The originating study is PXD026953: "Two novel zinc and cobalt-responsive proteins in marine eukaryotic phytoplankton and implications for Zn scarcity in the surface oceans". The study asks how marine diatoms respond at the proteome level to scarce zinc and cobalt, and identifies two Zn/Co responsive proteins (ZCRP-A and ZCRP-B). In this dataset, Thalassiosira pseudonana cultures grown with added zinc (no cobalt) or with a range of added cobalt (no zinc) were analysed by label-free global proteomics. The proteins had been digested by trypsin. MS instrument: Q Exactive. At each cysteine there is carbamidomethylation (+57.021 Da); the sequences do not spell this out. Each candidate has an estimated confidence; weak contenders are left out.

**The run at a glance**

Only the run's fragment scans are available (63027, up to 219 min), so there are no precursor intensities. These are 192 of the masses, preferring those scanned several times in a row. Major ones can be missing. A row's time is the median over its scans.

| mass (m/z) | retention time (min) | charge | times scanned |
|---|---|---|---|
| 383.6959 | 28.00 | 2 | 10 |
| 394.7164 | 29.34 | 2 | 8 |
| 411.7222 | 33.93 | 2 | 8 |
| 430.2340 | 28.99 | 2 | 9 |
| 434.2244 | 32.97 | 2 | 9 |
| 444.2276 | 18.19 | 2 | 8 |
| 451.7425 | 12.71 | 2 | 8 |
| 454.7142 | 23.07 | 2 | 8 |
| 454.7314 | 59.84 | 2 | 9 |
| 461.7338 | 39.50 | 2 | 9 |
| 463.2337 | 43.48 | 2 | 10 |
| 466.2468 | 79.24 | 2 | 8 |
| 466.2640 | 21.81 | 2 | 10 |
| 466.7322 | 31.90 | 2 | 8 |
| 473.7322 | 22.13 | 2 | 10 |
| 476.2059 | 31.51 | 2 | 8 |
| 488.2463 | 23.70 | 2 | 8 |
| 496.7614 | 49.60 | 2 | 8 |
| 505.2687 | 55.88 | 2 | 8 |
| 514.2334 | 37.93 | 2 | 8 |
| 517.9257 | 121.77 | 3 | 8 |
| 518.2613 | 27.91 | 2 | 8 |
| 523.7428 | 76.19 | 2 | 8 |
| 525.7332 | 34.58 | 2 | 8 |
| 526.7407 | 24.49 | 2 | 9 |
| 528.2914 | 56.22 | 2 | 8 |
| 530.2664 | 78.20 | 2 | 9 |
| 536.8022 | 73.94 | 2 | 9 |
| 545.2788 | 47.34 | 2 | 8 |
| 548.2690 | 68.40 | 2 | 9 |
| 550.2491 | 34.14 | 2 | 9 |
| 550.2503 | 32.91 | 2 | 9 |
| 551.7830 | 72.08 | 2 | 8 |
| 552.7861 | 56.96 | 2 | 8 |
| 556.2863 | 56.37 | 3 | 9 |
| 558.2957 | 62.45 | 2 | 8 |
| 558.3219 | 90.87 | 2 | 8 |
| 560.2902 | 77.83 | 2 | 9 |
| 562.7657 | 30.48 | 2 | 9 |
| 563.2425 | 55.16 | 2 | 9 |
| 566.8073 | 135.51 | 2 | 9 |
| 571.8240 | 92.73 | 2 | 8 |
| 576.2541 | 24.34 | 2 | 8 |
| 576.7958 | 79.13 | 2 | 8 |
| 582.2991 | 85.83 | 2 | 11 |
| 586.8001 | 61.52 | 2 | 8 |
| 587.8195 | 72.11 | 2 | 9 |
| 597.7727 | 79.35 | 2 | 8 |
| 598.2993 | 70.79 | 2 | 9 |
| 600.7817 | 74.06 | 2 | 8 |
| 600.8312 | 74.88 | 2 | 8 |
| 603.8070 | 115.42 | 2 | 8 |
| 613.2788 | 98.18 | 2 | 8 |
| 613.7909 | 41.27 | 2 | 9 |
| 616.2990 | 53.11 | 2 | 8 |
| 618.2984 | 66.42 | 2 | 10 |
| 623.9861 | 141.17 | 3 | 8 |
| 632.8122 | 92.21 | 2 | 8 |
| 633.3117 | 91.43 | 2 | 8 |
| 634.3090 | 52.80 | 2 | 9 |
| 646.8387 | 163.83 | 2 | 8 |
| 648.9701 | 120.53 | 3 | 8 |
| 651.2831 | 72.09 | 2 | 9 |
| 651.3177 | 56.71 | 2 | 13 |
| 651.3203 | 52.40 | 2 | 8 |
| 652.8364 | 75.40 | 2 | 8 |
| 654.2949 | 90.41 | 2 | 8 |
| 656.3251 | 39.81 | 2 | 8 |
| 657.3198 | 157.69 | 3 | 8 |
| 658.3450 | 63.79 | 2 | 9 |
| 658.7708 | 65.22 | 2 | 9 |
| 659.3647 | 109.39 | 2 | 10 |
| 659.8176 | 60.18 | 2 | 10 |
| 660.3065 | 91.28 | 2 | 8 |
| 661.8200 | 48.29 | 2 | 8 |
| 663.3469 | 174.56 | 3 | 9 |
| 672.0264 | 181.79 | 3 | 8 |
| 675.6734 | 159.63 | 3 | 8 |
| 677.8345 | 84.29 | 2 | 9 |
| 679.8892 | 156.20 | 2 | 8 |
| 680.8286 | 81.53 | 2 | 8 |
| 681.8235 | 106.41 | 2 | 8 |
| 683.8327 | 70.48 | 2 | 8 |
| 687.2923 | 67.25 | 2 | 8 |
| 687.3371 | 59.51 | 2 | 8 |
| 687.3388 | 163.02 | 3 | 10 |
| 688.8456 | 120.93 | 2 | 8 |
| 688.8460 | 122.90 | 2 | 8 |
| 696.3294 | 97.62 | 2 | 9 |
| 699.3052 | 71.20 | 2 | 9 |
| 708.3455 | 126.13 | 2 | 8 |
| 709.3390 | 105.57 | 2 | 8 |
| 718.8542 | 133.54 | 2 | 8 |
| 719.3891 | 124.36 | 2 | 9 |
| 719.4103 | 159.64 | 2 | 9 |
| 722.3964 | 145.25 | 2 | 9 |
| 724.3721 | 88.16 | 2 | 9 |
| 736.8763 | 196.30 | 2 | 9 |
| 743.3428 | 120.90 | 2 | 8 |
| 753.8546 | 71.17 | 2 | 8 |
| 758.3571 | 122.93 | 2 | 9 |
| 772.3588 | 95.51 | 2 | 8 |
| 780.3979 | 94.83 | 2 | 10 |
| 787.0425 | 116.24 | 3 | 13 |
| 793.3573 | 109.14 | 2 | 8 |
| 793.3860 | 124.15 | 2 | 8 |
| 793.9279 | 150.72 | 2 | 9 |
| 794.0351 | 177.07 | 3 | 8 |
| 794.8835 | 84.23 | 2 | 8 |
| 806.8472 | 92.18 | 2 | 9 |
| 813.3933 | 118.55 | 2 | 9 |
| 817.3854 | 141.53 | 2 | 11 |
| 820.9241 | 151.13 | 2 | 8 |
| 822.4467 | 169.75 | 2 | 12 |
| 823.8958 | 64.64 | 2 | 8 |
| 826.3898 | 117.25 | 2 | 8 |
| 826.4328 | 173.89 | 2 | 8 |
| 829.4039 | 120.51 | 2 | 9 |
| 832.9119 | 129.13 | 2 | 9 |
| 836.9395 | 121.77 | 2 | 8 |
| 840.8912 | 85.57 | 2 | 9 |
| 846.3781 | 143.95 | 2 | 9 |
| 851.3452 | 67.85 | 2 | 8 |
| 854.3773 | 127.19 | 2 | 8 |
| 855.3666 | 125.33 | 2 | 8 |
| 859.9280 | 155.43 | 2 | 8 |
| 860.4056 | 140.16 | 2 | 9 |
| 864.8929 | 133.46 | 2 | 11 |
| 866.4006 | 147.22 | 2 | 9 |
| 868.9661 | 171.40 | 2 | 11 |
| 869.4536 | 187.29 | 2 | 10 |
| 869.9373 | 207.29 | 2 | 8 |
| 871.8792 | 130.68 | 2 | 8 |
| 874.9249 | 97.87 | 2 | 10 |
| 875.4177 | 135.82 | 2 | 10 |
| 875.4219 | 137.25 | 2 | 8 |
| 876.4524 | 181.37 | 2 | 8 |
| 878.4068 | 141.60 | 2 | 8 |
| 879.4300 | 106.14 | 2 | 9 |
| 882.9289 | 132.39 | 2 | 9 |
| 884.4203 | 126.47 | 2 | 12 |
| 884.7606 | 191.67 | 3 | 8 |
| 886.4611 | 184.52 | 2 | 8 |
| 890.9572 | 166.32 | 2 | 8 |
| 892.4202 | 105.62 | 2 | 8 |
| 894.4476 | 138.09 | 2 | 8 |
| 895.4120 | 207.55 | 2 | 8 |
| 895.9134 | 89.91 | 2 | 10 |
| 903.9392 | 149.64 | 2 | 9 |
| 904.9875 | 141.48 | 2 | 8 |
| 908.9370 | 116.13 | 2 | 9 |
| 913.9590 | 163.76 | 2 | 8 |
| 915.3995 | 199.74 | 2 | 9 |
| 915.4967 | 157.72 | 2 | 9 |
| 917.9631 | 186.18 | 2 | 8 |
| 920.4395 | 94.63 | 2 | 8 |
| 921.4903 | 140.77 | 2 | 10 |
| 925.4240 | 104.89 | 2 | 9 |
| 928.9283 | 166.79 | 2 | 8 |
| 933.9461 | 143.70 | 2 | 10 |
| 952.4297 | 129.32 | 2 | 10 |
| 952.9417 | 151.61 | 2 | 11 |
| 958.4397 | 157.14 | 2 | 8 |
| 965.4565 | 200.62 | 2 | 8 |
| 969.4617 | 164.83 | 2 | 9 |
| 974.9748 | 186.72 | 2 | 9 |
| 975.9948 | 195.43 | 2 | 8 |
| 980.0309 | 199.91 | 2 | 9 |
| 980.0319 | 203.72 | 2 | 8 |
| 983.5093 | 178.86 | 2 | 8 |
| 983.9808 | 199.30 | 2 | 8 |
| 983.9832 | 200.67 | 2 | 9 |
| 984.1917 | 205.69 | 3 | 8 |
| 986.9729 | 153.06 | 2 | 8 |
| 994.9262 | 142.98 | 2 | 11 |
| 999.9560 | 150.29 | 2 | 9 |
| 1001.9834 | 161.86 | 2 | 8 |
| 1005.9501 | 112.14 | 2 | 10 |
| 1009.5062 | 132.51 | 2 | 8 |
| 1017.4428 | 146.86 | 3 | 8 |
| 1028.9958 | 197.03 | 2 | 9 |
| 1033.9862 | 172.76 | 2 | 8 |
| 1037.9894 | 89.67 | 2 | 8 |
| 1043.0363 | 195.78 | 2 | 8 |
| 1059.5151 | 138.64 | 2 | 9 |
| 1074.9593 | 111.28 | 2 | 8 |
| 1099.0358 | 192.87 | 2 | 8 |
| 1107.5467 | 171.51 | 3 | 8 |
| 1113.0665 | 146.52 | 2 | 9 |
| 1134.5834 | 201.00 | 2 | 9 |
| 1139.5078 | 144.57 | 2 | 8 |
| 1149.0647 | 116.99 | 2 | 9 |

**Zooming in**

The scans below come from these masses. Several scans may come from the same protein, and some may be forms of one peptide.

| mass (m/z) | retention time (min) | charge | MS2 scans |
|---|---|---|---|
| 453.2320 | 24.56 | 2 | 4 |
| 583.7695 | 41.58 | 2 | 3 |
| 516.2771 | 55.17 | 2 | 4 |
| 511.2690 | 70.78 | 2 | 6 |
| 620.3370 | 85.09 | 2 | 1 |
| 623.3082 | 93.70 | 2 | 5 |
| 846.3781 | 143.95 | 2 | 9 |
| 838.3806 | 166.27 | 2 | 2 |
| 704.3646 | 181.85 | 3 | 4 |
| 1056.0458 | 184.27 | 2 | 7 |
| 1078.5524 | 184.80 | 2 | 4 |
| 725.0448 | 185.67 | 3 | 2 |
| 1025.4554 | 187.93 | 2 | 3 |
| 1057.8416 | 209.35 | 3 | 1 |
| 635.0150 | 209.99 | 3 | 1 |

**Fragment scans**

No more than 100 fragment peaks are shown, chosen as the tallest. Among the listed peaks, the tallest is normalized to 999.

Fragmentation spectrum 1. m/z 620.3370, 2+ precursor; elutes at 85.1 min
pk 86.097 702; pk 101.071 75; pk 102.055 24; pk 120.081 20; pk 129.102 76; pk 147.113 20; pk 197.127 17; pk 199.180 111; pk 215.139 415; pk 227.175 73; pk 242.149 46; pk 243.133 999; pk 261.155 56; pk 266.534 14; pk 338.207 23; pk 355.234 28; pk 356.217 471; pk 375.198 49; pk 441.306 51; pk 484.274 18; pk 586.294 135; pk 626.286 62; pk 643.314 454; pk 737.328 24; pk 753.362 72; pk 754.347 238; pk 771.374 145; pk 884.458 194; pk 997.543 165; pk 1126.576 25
Likeliest peptide: IELLQGPNNNK
Posterior probability: 99%
Next best: none
Explained peaks: {"243.133": "b2+", "86.097": "L/I immonium", "356.217": "b3+", "643.314": "y6+", "215.139": "a2+", "754.347": "y7-NH3+", "884.458": "y8+", "997.543": "y9+", "771.374": "y7+", "586.294": "y5+", "199.180": "internal LL-CO", "129.102": "y1-H2O+", "101.071": "Q immonium", "227.175": "internal LL", "626.286": "y6-NH3+", "261.155": "y2+", "375.198": "y3+", "242.149": "internal LQ", "355.234": "internal LLQ", "1126.576": "y10+", "102.055": "E immonium", "338.207": "b3-H2O+", "147.113": "y1+", "484.274": "internal ELLQ"}

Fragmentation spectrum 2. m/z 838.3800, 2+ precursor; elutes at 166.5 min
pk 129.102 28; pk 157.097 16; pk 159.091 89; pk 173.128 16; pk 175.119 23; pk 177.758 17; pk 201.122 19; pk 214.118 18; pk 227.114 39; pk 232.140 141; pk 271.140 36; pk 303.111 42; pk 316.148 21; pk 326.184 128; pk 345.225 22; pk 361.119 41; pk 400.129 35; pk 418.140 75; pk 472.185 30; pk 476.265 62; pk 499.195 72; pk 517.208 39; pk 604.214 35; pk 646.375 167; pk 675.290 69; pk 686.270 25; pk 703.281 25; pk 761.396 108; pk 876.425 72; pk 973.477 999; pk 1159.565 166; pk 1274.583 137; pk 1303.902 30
Likeliest peptide: VGGGMDWPDDGLMIGR
Posterior probability: 99%
Next best: none
Explained peaks: {"973.477": "y9+", "646.375": "y6+", "1159.565": "y10+", "232.140": "y2+", "1274.583": "y11+", "761.396": "y7+", "159.091": "W immonium", "876.425": "y8+", "499.195": "b6-H2O+", "675.290": "a7+", "476.265": "y4+", "303.111": "internal GGGM", "361.119": "internal GGMD", "517.208": "b6+", "271.140": "b4+", "129.102": "a2+", "703.281": "b7+", "175.119": "y1+", "345.225": "y3+", "214.118": "b3+", "157.097": "b2+"}

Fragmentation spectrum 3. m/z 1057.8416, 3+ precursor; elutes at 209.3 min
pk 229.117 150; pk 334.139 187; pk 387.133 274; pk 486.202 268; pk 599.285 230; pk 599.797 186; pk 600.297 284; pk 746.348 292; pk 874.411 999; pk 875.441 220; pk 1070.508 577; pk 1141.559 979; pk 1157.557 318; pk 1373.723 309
Likeliest peptide: CPEVLFQPNLTGLEM[Oxidation]DGIADSTFQTIMK
Posterior probability: 90%
Next best: none
Explained peaks: {"874.411": "b7+", "1141.559": "y10+", "1070.508": "y9+", "746.348": "b6+", "387.133": "b3+", "486.202": "b4+", "599.285": "b5+", "229.117": "internal EV"}

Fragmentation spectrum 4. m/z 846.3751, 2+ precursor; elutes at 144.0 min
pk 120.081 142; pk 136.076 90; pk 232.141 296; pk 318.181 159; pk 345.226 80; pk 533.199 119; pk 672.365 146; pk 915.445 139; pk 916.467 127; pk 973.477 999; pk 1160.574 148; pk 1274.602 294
Compared with scan 2, this peptide measures about 15.99 Da heavier. Shared peaks include that scan's y2+, y3+, y9+ and y11+. Moved by the same mass: scan 2's b6+ to 533.199.
Likeliest peptide: VGGGM[Oxidation]DWPDDGLMIGR
Posterior probability: 90%
Next best: none
Explained peaks: {"973.477": "y9+", "232.141": "y2+", "1274.602": "y11+", "533.199": "b6+", "345.226": "y3+"}

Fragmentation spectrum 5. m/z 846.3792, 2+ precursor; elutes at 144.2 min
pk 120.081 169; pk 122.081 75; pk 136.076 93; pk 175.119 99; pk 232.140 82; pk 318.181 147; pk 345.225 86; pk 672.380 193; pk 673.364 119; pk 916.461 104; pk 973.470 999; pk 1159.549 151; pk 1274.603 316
Same precursor as scan 4 and at about the same time. Recurring here: that scan's y2+, y3+, y9+ and y11+.
Likeliest peptide: VGGGM[Oxidation]DWPDDGLMIGR
Posterior probability: 90%
Next best: none
Explained peaks: {"973.470": "y9+", "1274.603": "y11+", "1159.549": "y10+", "175.119": "y1+", "345.225": "y3+", "232.140": "y2+"}

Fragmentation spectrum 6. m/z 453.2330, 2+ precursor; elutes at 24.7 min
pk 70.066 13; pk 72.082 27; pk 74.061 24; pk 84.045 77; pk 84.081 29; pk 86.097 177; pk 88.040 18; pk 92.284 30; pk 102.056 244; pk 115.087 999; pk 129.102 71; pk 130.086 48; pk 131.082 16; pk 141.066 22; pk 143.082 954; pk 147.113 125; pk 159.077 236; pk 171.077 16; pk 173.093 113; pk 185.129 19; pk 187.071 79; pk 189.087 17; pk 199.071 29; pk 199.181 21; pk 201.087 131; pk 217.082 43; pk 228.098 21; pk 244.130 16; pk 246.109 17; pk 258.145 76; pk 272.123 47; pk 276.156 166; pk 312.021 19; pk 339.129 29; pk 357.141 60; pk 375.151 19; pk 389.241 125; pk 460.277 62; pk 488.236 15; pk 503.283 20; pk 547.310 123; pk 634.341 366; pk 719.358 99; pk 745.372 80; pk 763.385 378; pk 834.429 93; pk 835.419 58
Likeliest peptide: AAESSALEK
Posterior probability: 99%
Next best: none
Explained peaks: {"115.087": "a2+", "143.082": "b2+", "763.385": "y7+", "634.341": "y6+", "102.056": "E immonium", "159.077": "internal SA", "86.097": "L/I immonium", "276.156": "y2+", "201.087": "internal AE", "147.113": "y1+", "389.241": "y3+", "547.310": "y5+", "173.093": "internal AE-CO", "834.429": "y8+", "745.372": "y7-H2O+", "84.045": "E-H2O immonium", "258.145": "y2-H2O+", "129.102": "y1-H2O+", "460.277": "y4+", "130.086": "y1-NH3+", "272.123": "b3+", "217.082": "internal ES", "84.081": "K-NH3 immonium", "199.071": "internal ES-H2O", "141.066": "internal SA-H2O", "228.098": "internal SSA-H2O", "375.151": "internal AESS", "185.129": "internal AL", "246.109": "internal SSA", "189.087": "internal ES-CO", "244.130": "a3+", "131.082": "internal SA-CO"}

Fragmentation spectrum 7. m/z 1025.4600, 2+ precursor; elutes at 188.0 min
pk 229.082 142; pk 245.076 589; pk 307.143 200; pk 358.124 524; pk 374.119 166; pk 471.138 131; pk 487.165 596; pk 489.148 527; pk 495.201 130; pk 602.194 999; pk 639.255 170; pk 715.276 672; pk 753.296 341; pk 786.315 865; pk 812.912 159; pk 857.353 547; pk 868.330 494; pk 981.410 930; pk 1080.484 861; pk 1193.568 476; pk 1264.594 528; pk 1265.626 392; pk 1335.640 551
Likeliest peptide: [Acetyl]-ADEEDIAALVIDNGSGMCK
Posterior probability: 99%
Next best: none
Explained peaks: {"602.194": "b5+", "981.410": "y9+", "786.315": "b7+", "1080.484": "y10+", "715.276": "b6+", "487.165": "b4+", "245.076": "internal DE", "1335.640": "y13+", "857.353": "b8+", "1264.594": "y12+", "489.148": "internal DEED", "358.124": "b3+", "868.330": "y8+", "1193.568": "y11+", "753.296": "y7+", "307.143": "y2+", "639.255": "y6+", "374.119": "internal DEE", "229.082": "b2+", "495.201": "y4+"}

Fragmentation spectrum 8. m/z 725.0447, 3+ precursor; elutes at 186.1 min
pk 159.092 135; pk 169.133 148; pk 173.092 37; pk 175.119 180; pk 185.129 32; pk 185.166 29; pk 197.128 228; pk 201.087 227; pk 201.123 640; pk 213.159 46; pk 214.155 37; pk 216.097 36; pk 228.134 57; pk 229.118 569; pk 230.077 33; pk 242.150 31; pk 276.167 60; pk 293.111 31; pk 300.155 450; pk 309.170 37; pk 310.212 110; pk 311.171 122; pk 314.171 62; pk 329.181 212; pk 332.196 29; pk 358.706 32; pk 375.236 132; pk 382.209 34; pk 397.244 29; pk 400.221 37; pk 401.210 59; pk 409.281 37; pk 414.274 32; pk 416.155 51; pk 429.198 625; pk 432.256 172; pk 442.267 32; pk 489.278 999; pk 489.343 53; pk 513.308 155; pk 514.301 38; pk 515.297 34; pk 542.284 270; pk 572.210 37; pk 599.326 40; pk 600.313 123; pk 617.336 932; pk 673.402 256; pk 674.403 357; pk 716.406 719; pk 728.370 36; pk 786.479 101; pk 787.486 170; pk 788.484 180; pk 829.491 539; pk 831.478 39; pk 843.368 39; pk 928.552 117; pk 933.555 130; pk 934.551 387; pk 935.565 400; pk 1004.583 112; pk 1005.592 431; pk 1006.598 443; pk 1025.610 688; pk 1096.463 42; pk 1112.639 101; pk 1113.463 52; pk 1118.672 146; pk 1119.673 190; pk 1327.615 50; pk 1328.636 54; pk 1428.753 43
Likeliest peptide: SLDEIWMNSAPVIVQGGSLR via the M+1 peak
Posterior probability: 98%
Next best: none
Explained peaks: {"489.278": "y5+", "617.336": "y6+", "716.406": "y7+", "1025.610": "y10+", "201.123": "b2+", "229.118": "internal LD", "829.491": "y8+", "197.128": "internal PV", "175.119": "y1+", "432.256": "y4+", "513.308": "y10++", "169.133": "internal PV-CO", "159.092": "W immonium", "375.236": "y3+", "600.313": "y6-NH3+", "928.552": "y9+", "310.212": "internal PVI", "228.134": "internal VQ", "213.159": "internal VI", "1428.753": "y14+", "599.326": "y6-H2O+", "309.170": "y6++", "409.281": "internal PVIV", "358.706": "y7++", "185.166": "internal VI-CO"}

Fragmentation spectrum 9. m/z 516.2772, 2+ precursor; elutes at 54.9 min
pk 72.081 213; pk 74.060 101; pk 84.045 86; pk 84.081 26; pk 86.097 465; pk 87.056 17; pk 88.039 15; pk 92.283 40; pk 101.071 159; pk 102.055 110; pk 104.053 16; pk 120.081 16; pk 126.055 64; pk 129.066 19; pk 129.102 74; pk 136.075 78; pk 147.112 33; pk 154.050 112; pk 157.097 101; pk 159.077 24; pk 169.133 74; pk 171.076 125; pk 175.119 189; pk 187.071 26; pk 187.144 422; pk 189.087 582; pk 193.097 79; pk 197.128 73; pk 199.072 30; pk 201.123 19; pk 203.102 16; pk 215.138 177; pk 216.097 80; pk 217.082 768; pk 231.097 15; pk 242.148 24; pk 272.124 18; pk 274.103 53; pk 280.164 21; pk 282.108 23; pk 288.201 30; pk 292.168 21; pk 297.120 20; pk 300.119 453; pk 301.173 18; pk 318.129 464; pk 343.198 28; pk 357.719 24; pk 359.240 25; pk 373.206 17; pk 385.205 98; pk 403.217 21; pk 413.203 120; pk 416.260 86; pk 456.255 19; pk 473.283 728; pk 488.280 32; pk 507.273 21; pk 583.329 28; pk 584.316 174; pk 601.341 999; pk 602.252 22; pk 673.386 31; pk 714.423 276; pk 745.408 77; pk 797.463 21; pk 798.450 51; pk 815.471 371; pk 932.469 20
Likeliest peptide: SETIQGGALR
Posterior probability: 99%
Next best: none
Explained peaks: {"601.341": "y6+", "217.082": "b2+", "473.283": "y5+", "189.087": "a2+", "86.097": "L/I immonium", "318.129": "b3+", "300.119": "b3-H2O+", "187.144": "internal TI-CO", "815.471": "y8+", "714.423": "y7+", "175.119": "y1+", "215.138": "internal TI", "584.316": "y6-NH3+", "101.071": "Q immonium", "413.203": "b4-H2O+", "102.055": "E immonium", "74.060": "T immonium", "84.045": "E-H2O immonium", "416.260": "y4+", "197.128": "internal TI-H2O", "798.450": "y8-NH3+", "288.201": "y2+", "199.072": "b2-H2O+", "343.198": "internal TIQ", "359.240": "y3+", "357.719": "y7++", "242.148": "internal IQ", "507.273": "parent-H2O++", "797.463": "y8-H2O+", "456.255": "y5-NH3+", "129.066": "internal GA", "301.173": "y6++", "203.102": "internal ET-CO", "231.097": "internal ET"}

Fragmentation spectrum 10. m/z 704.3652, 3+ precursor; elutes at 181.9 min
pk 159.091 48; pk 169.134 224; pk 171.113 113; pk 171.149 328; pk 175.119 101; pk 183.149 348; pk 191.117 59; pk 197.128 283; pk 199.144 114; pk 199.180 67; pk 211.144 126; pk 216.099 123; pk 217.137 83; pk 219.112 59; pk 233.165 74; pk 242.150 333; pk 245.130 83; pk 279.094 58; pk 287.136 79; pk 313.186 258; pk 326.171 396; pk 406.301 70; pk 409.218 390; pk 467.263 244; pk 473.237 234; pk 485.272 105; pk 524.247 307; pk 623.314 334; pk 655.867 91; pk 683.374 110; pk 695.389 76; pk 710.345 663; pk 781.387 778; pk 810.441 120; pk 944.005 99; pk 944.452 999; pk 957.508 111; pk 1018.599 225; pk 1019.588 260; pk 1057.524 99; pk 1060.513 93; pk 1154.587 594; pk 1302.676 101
Likeliest peptide: VVNTAPVEFPLYASVDAYR
Posterior probability: 99%
Next best: none
Explained peaks: {"944.452": "y8+", "781.387": "y7+", "710.345": "y6+", "1154.587": "y10+", "326.171": "internal PVE", "409.218": "y3+", "183.149": "internal PL-CO", "623.314": "y5+", "171.149": "a2+", "524.247": "y4+", "197.128": "internal PV", "313.186": "b3+", "467.263": "b5-H2O+", "473.237": "internal PVEF", "169.134": "internal PV-CO", "211.144": "internal PL", "216.099": "internal NT", "810.441": "b8+", "199.144": "b2+", "957.508": "b9+", "683.374": "internal PVEFPL", "485.272": "b5+", "175.119": "y1+", "1057.524": "y9+", "245.130": "internal FP", "287.136": "internal NTA"}

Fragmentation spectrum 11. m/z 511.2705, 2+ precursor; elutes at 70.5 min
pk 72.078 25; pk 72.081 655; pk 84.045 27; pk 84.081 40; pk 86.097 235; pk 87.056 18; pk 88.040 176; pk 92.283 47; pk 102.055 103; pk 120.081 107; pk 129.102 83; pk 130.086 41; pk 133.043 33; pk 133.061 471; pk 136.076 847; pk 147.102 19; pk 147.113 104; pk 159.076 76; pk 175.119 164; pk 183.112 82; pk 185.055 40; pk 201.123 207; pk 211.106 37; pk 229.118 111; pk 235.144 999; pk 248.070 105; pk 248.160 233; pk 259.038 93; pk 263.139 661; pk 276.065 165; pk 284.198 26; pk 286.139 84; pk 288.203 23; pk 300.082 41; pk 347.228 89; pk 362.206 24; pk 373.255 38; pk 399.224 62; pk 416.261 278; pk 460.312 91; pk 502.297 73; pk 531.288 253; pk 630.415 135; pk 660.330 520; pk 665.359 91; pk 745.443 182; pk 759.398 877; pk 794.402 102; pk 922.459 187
Likeliest peptide: VYVEDGALR
Posterior probability: 99%
Next best: none
Explained peaks: {"235.144": "a2+", "759.398": "y7+", "136.076": "Y immonium", "263.139": "b2+", "72.081": "V immonium", "660.330": "y6+", "416.261": "y4+", "531.288": "y5+", "86.097": "L/I immonium", "201.123": "internal VE-CO", "922.459": "y8+", "88.040": "D immonium", "175.119": "y1+", "229.118": "internal VE", "102.055": "E immonium", "211.106": "internal VE-H2O", "84.045": "E-H2O immonium", "362.206": "b3+", "288.203": "y2+"}
Apparently also in the isolation window: DCDGILVTK, charge 2, m/z 510.75; its peaks: y1+ 147.113, y2+ 248.160, b2+ 276.065, y3+ 347.228, y4+ 460.312, y6+ 630.415, y7+ 745.443

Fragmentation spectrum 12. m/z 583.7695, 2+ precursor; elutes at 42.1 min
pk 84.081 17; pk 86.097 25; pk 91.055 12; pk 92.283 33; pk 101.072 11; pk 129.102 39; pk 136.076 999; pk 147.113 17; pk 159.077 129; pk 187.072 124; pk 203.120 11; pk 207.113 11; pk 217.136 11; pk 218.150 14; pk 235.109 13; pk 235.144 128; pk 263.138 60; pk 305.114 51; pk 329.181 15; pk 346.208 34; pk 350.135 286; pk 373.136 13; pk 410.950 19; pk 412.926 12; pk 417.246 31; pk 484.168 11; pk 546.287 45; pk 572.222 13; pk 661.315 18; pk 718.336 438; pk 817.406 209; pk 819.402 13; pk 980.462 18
Likeliest peptide: DAYVGDEAQAK
Posterior probability: 99%
Next best: none
Explained peaks: {"136.076": "Y immonium", "718.336": "y7+", "350.135": "b3+", "817.406": "y8+", "159.077": "a2+", "235.144": "internal YV-CO", "187.072": "b2+", "263.138": "internal YV", "546.287": "y5+", "129.102": "y1-H2O+", "346.208": "y3+", "417.246": "y4+", "661.315": "y6+", "980.462": "y9+", "147.113": "y1+", "84.081": "K-NH3 immonium", "329.181": "y3-NH3+", "218.150": "y2+", "235.109": "internal AY", "373.136": "internal GDEA", "207.113": "internal AY-CO", "101.072": "Q immonium"}

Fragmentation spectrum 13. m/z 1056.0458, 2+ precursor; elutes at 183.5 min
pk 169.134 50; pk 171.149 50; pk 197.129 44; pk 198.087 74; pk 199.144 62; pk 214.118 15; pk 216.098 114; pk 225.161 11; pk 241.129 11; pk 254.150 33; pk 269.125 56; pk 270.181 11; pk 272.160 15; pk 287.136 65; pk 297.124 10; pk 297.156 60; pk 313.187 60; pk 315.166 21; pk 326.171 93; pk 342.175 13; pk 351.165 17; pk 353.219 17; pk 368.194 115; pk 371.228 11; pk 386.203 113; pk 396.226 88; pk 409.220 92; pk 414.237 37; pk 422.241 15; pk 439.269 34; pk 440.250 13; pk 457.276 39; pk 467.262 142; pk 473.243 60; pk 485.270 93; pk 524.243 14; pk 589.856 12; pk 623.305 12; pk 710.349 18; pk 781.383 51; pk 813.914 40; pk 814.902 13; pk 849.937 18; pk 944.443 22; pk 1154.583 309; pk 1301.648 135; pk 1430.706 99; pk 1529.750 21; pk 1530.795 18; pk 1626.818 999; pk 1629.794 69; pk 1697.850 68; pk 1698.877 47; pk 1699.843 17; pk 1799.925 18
The same neutral mass as scan 10, in a different charge state, but 2 min later. Recurring here: that scan's b5+, y3+, y4+, y5+, y6+, y7+, y8+ and y10+.
Likeliest peptide: VVNTAPVEFPLYASVDAYR
Posterior probability: 99%
Next best: none
Explained peaks: {"1626.818": "y14+", "1154.583": "y10+", "467.262": "b5-H2O+", "1301.648": "y11+", "216.098": "internal NT", "386.203": "internal VNTA", "1430.706": "y12+", "485.270": "b5+", "326.171": "internal PVE", "409.220": "y3+", "396.226": "b4-H2O+", "198.087": "internal NT-H2O", "1697.850": "y15+", "287.136": "internal NTA", "199.144": "b2+", "297.156": "internal VNT-H2O", "313.187": "b3+", "269.125": "internal NTA-H2O", "781.383": "y7+", "171.149": "a2+", "169.134": "internal PV-CO", "197.129": "internal PV", "813.914": "y14++", "457.276": "a5+", "414.237": "b4+", "944.443": "y8+", "315.166": "internal VNT", "1529.750": "y13+", "710.349": "y6+", "214.118": "internal VN", "524.243": "y4+", "623.305": "y5+"}

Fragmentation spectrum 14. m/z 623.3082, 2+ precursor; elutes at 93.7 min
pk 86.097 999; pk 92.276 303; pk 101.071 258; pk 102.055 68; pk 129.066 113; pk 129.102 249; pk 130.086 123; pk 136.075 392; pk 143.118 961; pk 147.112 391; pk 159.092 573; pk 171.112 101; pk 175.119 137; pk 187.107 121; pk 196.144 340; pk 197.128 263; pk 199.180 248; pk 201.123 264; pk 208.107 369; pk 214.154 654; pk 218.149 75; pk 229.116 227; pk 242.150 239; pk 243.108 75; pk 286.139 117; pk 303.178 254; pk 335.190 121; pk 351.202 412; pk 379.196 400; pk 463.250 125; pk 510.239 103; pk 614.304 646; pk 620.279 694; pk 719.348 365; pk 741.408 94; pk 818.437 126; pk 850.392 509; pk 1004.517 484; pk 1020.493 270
Likeliest peptide: QPGIMVGMEQR
Posterior probability: 99%
Next best: none
Explained peaks: {"86.097": "L/I immonium", "143.118": "internal GI-CO", "620.279": "y5+", "614.304": "parent-H2O++", "850.392": "y7+", "379.196": "b4-NH3+", "208.107": "b2-H2O+", "719.348": "y6+", "1020.493": "y9+", "101.071": "a1+", "303.178": "y2+", "175.119": "y1+", "510.239": "b5-NH3+", "171.112": "internal GI", "102.055": "E immonium"}
Apparently also in the isolation window: QIWNQIQSTK, charge 2, m/z 623.33; its peaks: y1+ 147.112, b2+ 242.150, y3+ 335.190, y4+ 463.250, y7+ 818.437, y8+ 1004.517

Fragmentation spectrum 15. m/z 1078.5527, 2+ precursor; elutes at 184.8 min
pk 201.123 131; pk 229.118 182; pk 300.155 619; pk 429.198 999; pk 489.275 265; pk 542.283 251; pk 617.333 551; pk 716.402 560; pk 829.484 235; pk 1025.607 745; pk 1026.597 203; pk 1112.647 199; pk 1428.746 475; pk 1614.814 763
Likeliest peptide: DLAEIWDNSSPVIVQGGSLR
Posterior probability: 99%
Next best: none
Explained peaks: {"429.198": "b4+", "1614.814": "y15+", "1025.607": "y10+", "300.155": "b3+", "716.402": "y7+", "617.333": "y6+", "1428.746": "y14+", "489.275": "y5+", "542.283": "b5+", "829.484": "y8+", "1112.647": "y11+", "229.118": "b2+", "201.123": "a2+"}

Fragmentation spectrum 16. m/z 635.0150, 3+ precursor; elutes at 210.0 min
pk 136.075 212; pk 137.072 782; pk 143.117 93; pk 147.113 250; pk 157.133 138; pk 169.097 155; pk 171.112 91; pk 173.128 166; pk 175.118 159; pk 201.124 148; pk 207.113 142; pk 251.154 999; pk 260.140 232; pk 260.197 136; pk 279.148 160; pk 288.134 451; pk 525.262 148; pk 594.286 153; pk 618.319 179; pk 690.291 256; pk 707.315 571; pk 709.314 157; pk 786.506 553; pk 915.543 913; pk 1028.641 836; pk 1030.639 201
Likeliest peptide: TWSFANPAIESVQVLLK
Posterior probability: 90%
Next best: none
Explained peaks: {"915.543": "y8+", "1028.641": "y9+", "707.315": "b6+", "786.506": "y7+", "288.134": "b2+", "690.291": "b6-NH3+", "147.113": "y1+", "260.140": "a2+", "169.097": "internal PA", "260.197": "y2+"}

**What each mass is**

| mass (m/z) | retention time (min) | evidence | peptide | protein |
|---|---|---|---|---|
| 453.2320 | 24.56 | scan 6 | AAESSALEK | ACT1 |
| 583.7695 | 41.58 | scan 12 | DAYVGDEAQAK | ACT1 |
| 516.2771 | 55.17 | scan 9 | SETIQGGALR | Uncharacterized protein (B8C7S8) |
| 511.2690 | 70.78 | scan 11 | VYVEDGALR | Uncharacterized protein (B8C7S8) |
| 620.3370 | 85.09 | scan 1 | IELLQGPNNNK | Uncharacterized protein (B8C7S8) |
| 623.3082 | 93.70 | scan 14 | QPGIMVGMEQR | ACT1 |
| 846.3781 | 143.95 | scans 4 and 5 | VGGGM[Oxidation]DWPDDGLMIGR | a variant or close relative of Uncharacterized protein (B8C7S8) |
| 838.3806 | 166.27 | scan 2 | VGGGMDWPDDGLMIGR | a variant or close relative of Uncharacterized protein (B8C7S8) |
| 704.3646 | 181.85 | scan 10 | VVNTAPVEFPLYASVDAYR | Uncharacterized protein (B8C7S8) |
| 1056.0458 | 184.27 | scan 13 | VVNTAPVEFPLYASVDAYR | Uncharacterized protein (B8C7S8) |
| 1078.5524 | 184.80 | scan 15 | DLAEIWDNSSPVIVQGGSLR | Uncharacterized protein (B8C7S8) |
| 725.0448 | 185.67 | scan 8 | SLDEIWMNSAPVIVQGGSLR via the M+1 peak | a variant or close relative of Uncharacterized protein (B8C7S8) |
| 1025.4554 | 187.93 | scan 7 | [Acetyl]-ADEEDIAALVIDNGSGMCK | ACT1 |
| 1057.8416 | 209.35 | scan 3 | CPEVLFQPNLTGLEM[Oxidation]DGIADSTFQTIMK | ACT1 |
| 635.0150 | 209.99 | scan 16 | TWSFANPAIESVQVLLK | Uncharacterized protein (B8C7S8) |

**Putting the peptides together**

- Scans 1, 2, 4, 5, 8, 9, 10, 11, 13, 15 and 16: 8 peptides of Uncharacterized protein (THAPSDRAFT_7881, B8C7S8, Thalassiosira pseudonana) or of its close relatives.
- Scans 3, 6, 7, 12 and 14: 5 peptides of Actin-like protein (ACT1, B8CFV4, Thalassiosira pseudonana). These scans cover residues 2-20, 42-63, 232-240 and 259-286 of its 377 residues.